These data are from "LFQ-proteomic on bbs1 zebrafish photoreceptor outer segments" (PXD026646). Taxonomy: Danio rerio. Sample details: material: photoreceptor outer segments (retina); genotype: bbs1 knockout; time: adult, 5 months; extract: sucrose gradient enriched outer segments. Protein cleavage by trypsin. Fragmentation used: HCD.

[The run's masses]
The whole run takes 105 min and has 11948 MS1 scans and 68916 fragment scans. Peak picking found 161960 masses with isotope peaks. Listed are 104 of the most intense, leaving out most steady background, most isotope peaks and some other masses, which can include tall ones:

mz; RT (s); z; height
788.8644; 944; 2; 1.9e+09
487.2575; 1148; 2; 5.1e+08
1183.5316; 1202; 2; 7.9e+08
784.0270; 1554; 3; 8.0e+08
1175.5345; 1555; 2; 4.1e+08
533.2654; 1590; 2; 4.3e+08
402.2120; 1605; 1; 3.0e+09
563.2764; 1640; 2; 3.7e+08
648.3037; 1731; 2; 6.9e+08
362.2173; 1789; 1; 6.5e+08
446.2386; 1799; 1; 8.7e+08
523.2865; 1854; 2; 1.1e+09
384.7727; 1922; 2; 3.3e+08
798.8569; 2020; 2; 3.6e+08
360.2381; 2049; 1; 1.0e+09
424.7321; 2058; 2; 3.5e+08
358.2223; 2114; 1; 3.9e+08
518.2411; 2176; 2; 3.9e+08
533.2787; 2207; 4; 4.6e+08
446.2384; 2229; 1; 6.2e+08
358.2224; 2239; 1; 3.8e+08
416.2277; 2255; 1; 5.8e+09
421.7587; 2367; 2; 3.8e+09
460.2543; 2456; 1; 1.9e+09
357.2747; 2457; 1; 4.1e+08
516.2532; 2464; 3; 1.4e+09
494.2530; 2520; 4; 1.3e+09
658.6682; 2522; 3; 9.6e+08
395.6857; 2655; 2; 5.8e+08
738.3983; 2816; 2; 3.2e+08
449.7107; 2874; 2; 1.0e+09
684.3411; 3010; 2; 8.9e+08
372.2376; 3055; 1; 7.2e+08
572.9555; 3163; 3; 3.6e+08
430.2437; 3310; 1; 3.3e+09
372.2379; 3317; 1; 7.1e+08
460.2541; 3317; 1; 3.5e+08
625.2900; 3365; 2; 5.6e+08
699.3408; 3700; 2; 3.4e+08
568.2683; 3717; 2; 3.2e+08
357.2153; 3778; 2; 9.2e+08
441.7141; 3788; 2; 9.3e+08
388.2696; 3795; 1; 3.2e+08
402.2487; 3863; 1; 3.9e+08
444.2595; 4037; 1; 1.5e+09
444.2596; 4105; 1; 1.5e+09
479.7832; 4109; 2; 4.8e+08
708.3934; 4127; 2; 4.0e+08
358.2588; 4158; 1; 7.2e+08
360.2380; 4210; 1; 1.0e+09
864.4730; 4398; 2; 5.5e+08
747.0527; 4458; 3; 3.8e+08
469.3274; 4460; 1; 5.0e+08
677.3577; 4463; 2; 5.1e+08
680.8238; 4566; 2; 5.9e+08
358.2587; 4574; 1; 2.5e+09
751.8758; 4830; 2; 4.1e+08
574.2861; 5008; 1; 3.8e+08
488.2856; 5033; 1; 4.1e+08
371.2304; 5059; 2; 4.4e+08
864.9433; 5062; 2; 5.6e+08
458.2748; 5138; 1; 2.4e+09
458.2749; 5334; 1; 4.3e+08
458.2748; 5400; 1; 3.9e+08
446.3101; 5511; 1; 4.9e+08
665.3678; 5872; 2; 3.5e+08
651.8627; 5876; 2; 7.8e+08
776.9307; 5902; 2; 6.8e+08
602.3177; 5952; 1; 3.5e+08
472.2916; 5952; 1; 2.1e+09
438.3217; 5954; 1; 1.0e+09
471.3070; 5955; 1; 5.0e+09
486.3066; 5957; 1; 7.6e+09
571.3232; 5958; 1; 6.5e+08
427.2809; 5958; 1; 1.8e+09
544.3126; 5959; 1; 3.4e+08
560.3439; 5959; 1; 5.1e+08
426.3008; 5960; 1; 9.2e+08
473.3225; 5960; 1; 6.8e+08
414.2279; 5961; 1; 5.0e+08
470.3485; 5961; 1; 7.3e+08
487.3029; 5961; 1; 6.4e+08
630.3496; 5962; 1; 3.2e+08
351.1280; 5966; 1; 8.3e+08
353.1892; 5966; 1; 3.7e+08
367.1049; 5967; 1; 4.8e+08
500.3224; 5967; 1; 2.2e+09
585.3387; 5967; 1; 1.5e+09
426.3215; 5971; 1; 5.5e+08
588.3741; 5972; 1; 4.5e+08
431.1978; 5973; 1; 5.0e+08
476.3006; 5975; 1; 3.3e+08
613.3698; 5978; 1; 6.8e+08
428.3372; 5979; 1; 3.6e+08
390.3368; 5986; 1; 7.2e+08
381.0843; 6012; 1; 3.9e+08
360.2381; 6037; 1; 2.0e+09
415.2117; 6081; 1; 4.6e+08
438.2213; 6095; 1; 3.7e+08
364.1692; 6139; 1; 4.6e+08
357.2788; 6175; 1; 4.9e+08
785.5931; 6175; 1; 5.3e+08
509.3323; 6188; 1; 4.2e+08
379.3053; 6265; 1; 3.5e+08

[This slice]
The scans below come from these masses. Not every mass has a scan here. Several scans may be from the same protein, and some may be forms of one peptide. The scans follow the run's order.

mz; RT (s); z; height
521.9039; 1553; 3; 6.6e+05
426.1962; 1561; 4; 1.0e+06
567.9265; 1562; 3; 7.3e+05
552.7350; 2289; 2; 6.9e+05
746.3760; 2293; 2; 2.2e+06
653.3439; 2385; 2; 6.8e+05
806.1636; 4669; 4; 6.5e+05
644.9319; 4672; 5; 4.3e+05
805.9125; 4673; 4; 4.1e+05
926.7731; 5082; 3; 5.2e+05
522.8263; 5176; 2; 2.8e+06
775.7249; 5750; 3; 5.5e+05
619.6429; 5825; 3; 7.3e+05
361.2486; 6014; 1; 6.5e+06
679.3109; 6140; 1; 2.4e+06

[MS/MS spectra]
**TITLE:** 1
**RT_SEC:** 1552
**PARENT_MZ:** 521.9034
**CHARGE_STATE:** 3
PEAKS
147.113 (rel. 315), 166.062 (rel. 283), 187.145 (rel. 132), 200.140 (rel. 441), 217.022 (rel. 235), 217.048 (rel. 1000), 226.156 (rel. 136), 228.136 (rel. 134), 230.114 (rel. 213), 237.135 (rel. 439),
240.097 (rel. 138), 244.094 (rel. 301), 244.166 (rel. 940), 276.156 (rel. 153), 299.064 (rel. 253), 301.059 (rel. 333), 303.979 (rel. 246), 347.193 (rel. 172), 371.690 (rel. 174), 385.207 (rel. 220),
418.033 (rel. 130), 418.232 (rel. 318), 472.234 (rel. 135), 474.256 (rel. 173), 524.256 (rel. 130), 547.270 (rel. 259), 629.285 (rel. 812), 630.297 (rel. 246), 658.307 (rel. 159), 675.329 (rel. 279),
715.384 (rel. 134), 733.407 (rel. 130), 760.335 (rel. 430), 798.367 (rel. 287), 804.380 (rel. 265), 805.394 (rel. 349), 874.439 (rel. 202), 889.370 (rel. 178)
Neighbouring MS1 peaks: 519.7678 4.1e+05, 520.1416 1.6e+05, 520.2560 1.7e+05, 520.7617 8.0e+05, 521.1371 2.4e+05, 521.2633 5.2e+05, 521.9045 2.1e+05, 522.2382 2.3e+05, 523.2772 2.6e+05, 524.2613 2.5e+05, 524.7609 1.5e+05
ID: LREDDMEQEAAEK (confidence 99%)
Source protein: Solute carrier family 12 member 2 (slc12a2, A0A0G2KTI4)
Annotated peaks:
147.113 y1+
276.156 y2+
347.193 y3+
418.232 y4+
547.270 y5+
675.329 y6+
804.380 y7+
629.285 b5+
760.335 b6+
889.370 b7+
658.307 y6-NH3+

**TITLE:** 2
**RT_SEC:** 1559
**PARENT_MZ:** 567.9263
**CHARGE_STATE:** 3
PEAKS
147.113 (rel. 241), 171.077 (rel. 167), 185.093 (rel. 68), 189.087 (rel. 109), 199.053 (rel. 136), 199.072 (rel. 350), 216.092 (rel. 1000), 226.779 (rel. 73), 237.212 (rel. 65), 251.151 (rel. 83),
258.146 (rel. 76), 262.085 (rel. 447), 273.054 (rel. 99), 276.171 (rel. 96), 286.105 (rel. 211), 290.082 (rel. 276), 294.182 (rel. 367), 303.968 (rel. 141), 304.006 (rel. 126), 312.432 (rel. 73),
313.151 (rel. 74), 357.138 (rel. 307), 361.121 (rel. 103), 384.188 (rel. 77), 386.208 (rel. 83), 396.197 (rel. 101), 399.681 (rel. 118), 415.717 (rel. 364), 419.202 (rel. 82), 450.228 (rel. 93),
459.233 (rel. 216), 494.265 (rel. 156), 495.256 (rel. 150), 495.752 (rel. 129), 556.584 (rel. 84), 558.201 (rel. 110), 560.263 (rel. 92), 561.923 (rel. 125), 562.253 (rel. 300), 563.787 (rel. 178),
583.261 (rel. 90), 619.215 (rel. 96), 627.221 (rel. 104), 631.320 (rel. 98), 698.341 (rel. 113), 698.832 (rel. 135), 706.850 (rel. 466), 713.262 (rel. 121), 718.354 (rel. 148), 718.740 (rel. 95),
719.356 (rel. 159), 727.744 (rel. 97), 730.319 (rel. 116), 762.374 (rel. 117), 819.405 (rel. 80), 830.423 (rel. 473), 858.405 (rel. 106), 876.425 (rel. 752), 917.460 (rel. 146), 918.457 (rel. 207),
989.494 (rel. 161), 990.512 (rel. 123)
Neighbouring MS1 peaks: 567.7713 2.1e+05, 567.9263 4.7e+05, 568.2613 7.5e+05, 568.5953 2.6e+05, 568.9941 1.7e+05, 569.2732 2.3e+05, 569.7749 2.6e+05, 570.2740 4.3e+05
ID: C(cam)EATNHLGTSHAEFK (confidence 99%)
Source protein: a variant or close relative of Cell adhesion molecule 2a (cadm2a, Q6PFK4)
Annotated peaks:
147.113 y1+
294.182 y2+
494.265 y4+
631.320 y5+
718.354 y6+
819.405 y7+
876.425 y8+
989.494 y9+
495.256 y9++
563.787 y10++
706.850 y13++
290.082 b2+
361.121 b3+
713.262 b6+
357.138 b6++
276.171 y2-H2O+
858.405 y8-H2O+
698.341 y13-NH3++
762.374 y14-H2O++
558.201 b5-H2O+
262.085 a2+
561.923 parent-H2O+++
562.253 parent-NH3+++
171.077 int TS-H2O
189.087 int TS
251.151 int HL

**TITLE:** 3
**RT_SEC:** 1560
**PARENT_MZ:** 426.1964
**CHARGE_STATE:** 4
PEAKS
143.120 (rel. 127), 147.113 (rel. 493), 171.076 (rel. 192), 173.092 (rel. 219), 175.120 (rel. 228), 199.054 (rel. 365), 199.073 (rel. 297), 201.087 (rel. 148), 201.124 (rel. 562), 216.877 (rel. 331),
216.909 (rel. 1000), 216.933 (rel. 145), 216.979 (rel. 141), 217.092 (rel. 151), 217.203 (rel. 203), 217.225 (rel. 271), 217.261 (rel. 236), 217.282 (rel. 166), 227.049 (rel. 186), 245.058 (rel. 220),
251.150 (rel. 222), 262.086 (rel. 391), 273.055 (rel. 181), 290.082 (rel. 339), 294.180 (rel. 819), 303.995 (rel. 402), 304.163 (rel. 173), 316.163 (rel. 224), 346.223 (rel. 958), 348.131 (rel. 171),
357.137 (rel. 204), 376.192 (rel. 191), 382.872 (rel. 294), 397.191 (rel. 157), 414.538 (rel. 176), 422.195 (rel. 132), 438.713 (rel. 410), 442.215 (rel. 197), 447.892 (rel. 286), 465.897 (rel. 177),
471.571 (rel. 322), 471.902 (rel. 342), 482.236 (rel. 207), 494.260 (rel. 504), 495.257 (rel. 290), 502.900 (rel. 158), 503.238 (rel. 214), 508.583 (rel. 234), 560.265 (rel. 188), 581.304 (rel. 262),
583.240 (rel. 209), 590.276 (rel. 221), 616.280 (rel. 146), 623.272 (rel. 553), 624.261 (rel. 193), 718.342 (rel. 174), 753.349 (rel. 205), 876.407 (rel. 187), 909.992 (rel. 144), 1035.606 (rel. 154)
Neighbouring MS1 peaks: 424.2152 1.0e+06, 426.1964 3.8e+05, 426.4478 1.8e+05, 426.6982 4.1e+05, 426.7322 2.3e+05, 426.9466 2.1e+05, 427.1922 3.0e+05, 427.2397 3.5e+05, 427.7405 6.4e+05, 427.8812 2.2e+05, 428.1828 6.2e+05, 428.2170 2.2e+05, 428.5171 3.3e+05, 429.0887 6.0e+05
The same neutral mass as scan 2, in a different charge state and at about the same time. The peaks in common include that scan's b2+, b6++, y1+, y2+, y4+, y6+, y8+ and y9++.
ID: C(cam)EATNHLGTSHAEFK (confidence 99%)
Source protein: a variant or close relative of Cell adhesion molecule 2a (cadm2a, Q6PFK4)
Annotated peaks:
147.113 y1+
294.180 y2+
494.260 y4+
316.163 y5++
718.342 y6+
876.407 y8+
438.713 y8++
495.257 y9++
376.192 y10+++
447.892 y12+++
471.571 y13+++
290.082 b2+
357.137 b6++
348.131 b6-H2O++
262.086 a2+
471.902 y13+++ M+1

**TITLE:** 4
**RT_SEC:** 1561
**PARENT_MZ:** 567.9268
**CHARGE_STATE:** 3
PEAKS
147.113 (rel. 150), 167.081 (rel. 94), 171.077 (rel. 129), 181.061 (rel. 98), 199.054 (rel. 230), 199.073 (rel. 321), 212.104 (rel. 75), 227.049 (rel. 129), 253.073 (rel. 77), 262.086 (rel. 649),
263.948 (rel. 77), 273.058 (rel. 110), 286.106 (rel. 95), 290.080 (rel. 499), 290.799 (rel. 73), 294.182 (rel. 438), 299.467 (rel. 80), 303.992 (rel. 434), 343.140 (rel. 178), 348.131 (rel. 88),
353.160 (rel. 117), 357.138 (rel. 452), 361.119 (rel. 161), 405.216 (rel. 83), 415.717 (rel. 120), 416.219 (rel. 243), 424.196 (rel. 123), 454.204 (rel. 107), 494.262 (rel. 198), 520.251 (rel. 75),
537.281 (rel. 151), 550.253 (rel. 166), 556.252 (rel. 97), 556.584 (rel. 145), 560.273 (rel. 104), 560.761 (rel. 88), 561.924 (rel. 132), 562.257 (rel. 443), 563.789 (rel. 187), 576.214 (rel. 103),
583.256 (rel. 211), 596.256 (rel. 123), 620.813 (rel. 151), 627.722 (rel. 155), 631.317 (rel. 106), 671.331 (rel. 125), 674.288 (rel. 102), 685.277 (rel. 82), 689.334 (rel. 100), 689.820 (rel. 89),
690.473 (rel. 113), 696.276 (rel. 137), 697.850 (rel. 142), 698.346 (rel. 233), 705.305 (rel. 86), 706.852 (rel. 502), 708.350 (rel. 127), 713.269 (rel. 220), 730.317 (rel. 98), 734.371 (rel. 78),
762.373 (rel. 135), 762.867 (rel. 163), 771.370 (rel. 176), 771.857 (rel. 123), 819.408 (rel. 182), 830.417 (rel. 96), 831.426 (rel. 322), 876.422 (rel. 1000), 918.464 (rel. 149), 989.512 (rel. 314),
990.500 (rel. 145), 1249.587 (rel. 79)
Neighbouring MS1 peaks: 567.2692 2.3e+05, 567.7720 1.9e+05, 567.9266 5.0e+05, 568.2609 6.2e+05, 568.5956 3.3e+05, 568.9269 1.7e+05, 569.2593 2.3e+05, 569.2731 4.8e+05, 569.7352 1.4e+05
The same precursor as scan 2 and at about the same time. Recurring here: scan 2's y2+, y4+, y5+, y7+, y8+, y9+, y10++ and y13++.
ID: C(cam)EATNHLGTSHAEFK (confidence 99%)
Source protein: a variant or close relative of Cell adhesion molecule 2a (cadm2a, Q6PFK4)
Annotated peaks:
147.113 y1+
294.182 y2+
494.262 y4+
631.317 y5+
819.408 y7+
876.422 y8+
989.512 y9+
563.789 y10++
620.813 y11++
671.331 y12++
706.852 y13++
771.370 y14++
290.080 b2+
361.119 b3+
576.214 b5+
713.269 b6+
357.138 b6++
405.216 y3-H2O+
697.850 y13-H2O++
698.346 y13-NH3++
762.373 y14-H2O++
762.867 y14-NH3++
348.131 b6-H2O++
596.256 b11-NH3++
262.086 a2+
685.277 a6+
561.924 parent-H2O+++
562.257 parent-NH3+++
353.160 int TNH
424.196 int ATNH

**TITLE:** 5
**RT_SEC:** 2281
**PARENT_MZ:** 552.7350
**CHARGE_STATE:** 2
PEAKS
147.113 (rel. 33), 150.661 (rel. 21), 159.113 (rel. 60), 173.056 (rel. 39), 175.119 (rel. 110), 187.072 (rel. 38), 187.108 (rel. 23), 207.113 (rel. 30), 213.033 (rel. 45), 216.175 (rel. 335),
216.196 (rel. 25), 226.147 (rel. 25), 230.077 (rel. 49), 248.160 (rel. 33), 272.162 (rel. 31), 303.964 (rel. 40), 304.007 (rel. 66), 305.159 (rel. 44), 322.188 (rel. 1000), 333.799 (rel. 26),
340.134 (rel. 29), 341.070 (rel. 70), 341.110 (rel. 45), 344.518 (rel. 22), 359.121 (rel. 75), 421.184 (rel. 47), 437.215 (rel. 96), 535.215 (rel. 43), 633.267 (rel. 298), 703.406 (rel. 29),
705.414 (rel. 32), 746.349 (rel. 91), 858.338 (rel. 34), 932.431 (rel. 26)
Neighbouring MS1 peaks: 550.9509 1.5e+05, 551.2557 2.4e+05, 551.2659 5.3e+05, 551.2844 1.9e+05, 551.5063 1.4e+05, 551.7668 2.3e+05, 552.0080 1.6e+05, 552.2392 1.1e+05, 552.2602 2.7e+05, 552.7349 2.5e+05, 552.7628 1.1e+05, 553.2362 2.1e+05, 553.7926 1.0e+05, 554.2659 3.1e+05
ID: DGGELPDMDR (confidence 99%)
Source protein: Cell adhesion molecule 2a (cadm2a, Q6PFK4)
Annotated peaks:
175.119 y1+
421.184 y3+
633.267 y5+
746.349 y6+
932.431 y8+
173.056 b2+
230.077 b3+
359.121 b4+
341.110 b4-H2O+

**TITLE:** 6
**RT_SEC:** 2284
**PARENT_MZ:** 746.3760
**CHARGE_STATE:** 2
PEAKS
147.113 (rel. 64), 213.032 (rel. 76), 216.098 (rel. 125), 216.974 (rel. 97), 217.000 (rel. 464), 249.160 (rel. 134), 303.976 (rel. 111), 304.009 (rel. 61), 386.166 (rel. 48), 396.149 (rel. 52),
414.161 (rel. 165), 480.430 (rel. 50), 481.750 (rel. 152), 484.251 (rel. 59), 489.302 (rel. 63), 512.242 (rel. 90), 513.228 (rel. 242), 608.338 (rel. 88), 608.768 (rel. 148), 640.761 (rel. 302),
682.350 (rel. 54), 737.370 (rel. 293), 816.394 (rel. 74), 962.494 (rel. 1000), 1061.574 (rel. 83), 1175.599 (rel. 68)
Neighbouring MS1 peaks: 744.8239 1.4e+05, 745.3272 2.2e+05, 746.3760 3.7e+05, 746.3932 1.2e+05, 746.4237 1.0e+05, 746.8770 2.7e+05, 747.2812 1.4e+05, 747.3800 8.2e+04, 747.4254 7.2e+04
ID: QSTNVPQEGQYLK (confidence 99%)
Source protein: Cell adhesion molecule 2a (cadm2a, Q6PFK4)
Annotated peaks:
147.113 y1+
608.338 y5+
737.370 y6+
962.494 y8+
481.750 y8++
1061.574 y9+
1175.599 y10+
682.350 y12++
216.098 b2+
414.161 b4-NH3+
512.242 b5-H2O+
513.228 b5-NH3+

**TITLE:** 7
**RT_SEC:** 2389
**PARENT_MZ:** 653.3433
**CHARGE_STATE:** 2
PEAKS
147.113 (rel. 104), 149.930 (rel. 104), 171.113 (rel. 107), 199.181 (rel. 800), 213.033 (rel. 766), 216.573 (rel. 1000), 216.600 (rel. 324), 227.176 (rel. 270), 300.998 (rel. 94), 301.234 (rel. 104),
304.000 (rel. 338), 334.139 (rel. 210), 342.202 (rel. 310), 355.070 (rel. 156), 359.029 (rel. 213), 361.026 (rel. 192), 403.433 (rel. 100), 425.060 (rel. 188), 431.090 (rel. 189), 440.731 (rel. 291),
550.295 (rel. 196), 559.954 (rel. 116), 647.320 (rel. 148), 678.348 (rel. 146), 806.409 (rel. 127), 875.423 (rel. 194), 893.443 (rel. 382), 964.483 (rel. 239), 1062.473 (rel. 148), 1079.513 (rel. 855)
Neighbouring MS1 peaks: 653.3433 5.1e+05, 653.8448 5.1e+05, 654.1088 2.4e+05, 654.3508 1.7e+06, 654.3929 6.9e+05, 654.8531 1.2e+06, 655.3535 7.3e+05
ID: LLDASQQFQQK (confidence 99%)
Source protein: Solute carrier family 12 member 2 (slc12a2, A0A0G2KTI4)
Annotated peaks:
147.113 y1+
550.295 y4+
678.348 y5+
806.409 y6+
893.443 y7+
964.483 y8+
1079.513 y9+
227.176 b2+
342.202 b3+
875.423 y7-H2O+
1062.473 y9-NH3+
199.181 a2+

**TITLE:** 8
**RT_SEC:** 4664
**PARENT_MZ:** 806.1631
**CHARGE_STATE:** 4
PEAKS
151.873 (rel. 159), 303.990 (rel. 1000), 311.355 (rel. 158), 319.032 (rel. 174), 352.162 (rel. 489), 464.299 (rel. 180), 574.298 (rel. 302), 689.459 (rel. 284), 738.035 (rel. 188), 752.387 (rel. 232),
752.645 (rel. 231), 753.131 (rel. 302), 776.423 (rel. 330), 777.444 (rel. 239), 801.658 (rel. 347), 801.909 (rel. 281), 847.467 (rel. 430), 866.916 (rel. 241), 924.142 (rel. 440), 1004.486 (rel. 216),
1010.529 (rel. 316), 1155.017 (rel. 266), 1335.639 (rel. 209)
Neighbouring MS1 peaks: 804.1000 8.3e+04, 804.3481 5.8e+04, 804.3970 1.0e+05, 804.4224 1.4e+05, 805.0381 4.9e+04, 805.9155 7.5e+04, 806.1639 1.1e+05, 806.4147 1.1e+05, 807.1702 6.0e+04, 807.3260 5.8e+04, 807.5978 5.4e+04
ID: VDHVALTATHEETTQVLEVHYAPYVEIR isolated at M+1 (confidence 90%)
Source protein: Cell adhesion molecule 2a (cadm2a, Q6PFK4)
Annotated peaks:
776.423 y6+
847.467 y7+
1010.529 y8+
574.298 y9++
924.142 y24+++
752.387 y26++++
352.162 b3+
801.658 parent-NH3++++
801.909 parent-NH3++++ M+1

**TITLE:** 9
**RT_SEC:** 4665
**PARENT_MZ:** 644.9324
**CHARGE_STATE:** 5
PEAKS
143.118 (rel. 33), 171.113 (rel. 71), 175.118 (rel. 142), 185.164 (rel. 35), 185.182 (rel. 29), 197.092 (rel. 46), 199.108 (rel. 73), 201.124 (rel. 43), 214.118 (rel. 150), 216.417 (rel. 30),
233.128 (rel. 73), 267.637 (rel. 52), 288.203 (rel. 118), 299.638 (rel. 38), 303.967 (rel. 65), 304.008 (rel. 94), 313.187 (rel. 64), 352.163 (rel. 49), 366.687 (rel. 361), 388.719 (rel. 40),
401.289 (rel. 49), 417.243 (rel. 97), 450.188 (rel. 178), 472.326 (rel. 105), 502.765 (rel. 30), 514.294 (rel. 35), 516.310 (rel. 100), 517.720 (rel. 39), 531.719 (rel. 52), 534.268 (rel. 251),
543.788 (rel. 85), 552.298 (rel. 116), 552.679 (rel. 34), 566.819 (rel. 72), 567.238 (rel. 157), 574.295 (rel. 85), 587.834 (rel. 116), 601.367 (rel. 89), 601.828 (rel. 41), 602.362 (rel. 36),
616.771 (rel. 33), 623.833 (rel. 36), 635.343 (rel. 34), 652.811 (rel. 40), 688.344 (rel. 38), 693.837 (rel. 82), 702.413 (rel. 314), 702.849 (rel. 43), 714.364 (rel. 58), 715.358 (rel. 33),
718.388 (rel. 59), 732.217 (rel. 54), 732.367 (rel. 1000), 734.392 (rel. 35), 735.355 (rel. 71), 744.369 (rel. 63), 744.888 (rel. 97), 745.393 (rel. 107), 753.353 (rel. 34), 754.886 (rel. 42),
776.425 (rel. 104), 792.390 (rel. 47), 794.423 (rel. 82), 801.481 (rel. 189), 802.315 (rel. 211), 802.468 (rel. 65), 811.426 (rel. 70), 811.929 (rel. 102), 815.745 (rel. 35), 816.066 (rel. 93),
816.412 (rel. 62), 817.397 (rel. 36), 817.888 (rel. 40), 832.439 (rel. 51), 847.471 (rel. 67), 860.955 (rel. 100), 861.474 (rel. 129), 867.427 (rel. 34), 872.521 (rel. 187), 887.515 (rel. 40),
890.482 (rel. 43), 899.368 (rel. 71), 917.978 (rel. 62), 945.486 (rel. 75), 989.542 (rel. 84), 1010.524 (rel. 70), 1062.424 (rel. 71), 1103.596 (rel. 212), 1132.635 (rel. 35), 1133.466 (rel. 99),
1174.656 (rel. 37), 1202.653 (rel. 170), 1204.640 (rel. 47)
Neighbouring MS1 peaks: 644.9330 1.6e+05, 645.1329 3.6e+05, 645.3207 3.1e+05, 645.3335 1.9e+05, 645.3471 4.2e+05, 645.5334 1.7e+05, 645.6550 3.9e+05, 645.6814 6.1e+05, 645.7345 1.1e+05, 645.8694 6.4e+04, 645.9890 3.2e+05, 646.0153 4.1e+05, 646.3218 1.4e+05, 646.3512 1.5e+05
ID: VDHVALTATHEETTQVLEVHYAPYVEIR (confidence 99%)
Source protein: Cell adhesion molecule 2a (cadm2a, Q6PFK4)
Annotated peaks:
175.118 y1+
288.203 y2+
417.243 y3+
516.310 y4+
776.425 y6+
388.719 y6++
847.471 y7+
1010.524 y8+
574.295 y9++
623.833 y10++
688.344 y11++
744.888 y12++
794.423 y13++
352.163 b3+
635.343 b6+
702.849 b13++
753.353 b14++
817.397 b15++
815.745 b22+++
197.092 b2-H2O+
718.388 b7-H2O+
890.482 b9-H2O+
693.837 b13-H2O++
744.369 b14-H2O++
745.393 y12++ M+1
Likely also present: VNVLGHLQQGGVPTPFDR/3 at m/z 645.35, with b2+ 214.118, b3+ 313.187, y4+ 534.268, y6+ 732.367, b9+ 989.542, b11+ 1103.596, b12+ 1202.653

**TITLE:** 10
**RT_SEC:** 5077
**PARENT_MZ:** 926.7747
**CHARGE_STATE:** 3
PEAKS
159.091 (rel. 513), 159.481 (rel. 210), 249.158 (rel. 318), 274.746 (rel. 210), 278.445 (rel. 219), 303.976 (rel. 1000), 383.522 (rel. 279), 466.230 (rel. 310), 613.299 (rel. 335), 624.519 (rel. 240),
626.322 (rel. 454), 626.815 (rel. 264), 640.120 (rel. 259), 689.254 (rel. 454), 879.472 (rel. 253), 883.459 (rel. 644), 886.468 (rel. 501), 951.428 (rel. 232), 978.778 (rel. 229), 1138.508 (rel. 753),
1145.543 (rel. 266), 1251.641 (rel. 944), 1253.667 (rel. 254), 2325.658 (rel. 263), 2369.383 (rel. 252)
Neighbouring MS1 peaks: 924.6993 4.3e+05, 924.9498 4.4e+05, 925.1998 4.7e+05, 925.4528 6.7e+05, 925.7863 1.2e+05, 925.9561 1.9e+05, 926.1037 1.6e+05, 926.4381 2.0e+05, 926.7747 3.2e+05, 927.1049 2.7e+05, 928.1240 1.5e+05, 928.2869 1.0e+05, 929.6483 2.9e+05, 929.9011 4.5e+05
ID: VEHNDNTSLQWSNPAQQTLFFGDK isolated at M+2 (confidence 60%); none of these (confidence 40%)
Source protein: Cell adhesion molecule 2a (cadm2a, Q6PFK4), if the peptide is right
Annotated peaks:
466.230 y4+
613.299 y5+
1251.641 y11+
626.322 y11++
1138.508 b10+
159.091 W immonium

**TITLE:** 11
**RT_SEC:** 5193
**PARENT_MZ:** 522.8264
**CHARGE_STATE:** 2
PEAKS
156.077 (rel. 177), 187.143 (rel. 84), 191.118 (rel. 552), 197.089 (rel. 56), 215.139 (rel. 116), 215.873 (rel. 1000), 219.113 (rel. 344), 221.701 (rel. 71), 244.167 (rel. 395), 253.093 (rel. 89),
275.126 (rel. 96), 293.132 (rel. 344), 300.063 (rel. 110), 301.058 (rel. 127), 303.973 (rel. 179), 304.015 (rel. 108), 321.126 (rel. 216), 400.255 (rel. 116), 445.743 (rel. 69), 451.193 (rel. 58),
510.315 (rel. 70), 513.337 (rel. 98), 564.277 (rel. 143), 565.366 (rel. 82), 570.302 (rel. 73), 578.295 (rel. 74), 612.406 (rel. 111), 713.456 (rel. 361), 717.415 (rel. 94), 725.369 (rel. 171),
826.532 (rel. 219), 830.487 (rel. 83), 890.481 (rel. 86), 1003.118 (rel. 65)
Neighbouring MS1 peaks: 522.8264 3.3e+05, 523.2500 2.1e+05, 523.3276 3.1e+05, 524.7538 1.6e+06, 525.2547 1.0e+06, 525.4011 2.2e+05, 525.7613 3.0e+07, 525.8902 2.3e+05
ID: AFLTVLGVPK (confidence 99%)
Source protein: Cell adhesion molecule 2a (cadm2a, Q6PFK4)
Annotated peaks:
244.167 y2+
400.255 y4+
513.337 y5+
612.406 y6+
713.456 y7+
826.532 y8+
219.113 b2+
191.118 a2+

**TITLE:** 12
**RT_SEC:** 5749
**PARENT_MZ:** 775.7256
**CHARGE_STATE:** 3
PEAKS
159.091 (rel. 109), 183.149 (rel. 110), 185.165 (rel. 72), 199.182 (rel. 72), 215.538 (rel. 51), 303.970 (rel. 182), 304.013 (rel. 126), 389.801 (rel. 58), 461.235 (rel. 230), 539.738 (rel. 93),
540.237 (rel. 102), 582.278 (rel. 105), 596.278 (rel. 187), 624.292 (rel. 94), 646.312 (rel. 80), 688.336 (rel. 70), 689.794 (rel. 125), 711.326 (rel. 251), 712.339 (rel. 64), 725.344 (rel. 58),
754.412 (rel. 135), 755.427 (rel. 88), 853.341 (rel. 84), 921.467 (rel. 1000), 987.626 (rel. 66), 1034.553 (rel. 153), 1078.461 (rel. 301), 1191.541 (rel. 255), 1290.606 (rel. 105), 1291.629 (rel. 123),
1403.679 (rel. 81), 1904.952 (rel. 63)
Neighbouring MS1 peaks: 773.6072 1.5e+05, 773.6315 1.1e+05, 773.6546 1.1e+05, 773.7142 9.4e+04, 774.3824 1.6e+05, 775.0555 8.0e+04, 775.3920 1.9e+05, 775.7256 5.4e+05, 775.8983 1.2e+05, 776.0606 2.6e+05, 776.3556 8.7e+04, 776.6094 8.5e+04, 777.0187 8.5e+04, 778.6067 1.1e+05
ID: EWVDAHDPGALVIPLSGGFESK isolated at M+1 (confidence 90%)
Source protein: Obg-like ATPase 1 (ola1, Q7ZU42)
Annotated peaks:
624.292 y6+
711.326 y7+
921.467 y9+
461.235 y9++
1034.553 y10+
853.341 b7+
1078.461 b10+
539.738 b10++
1191.541 b11+
596.278 b11++
1290.606 b12+
1403.679 b13+
159.091 W immonium
540.237 b10++ M+1

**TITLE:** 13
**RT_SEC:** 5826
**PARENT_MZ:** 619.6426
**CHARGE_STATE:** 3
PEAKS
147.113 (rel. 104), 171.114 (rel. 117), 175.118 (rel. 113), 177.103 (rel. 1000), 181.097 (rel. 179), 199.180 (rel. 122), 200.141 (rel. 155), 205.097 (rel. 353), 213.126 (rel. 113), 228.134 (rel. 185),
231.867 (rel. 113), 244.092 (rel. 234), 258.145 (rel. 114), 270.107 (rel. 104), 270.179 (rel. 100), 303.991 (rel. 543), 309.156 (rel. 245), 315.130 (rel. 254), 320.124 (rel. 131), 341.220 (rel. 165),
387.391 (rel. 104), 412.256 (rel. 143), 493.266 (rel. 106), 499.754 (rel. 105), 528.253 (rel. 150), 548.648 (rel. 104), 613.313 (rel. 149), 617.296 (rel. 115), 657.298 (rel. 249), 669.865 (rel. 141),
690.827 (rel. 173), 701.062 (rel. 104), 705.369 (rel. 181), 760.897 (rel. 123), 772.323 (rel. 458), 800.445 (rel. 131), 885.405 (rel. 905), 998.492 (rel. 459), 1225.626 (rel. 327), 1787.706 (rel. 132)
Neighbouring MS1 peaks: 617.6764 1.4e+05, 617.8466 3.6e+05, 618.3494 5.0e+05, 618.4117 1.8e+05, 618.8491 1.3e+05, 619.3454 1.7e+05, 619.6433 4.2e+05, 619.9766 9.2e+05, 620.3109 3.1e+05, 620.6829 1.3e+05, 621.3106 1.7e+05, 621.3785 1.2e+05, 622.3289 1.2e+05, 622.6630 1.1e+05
ID: GFDQAINLILDESHER (confidence 99%)
Source protein: U6 snRNA-associated Sm-like protein LSm8 (lsm8, E7EZ02)
Annotated peaks:
175.118 y1+
528.253 y4+
657.298 y5+
772.323 y6+
885.405 y7+
998.492 y8+
499.754 y8++
1225.626 y10+
613.313 y10++
669.865 y11++
705.369 y12++
205.097 b2+
320.124 b3+
760.897 y13-NH3++
177.103 a2+
200.141 int IN-CO
228.134 int IN
244.092 int DQ
315.130 int DQA
341.220 int INL
412.256 int AINL

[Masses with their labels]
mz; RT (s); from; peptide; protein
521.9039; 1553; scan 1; LREDDMEQEAAEK; slc12a2
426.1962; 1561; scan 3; C(cam)EATNHLGTSHAEFK; a variant or close relative of cadm2a
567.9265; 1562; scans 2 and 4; C(cam)EATNHLGTSHAEFK; a variant or close relative of cadm2a
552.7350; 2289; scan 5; DGGELPDMDR; cadm2a
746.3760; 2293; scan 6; QSTNVPQEGQYLK; cadm2a
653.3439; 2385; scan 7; LLDASQQFQQK; slc12a2
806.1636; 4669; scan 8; VDHVALTATHEETTQVLEVHYAPYVEIR isolated at M+1; cadm2a
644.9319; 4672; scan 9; VDHVALTATHEETTQVLEVHYAPYVEIR; cadm2a
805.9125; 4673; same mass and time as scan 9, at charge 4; VDHVALTATHEETTQVLEVHYAPYVEIR; cadm2a
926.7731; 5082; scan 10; VEHNDNTSLQWSNPAQQTLFFGDK isolated at M+2 (uncertain); cadm2a, if the peptide is right
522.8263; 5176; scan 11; AFLTVLGVPK; cadm2a
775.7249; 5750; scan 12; EWVDAHDPGALVIPLSGGFESK isolated at M+1; ola1
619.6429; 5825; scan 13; GFDQAINLILDESHER; lsm8
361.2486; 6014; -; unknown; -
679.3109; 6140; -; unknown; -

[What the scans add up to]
- Scans 1 and 7: 2 peptides of Solute carrier family 12 member 2 (slc12a2, A0A0G2KTI4). These scans cover residues 932-942 and 1037-1049 of its 1136 residues.
- Scans 2, 3, 4, 5, 6, 8, 9 and 11: 5 peptides of Cell adhesion molecule 2a (cadm2a, Q6PFK4) or of its close relatives. Scan 10 may belong here too.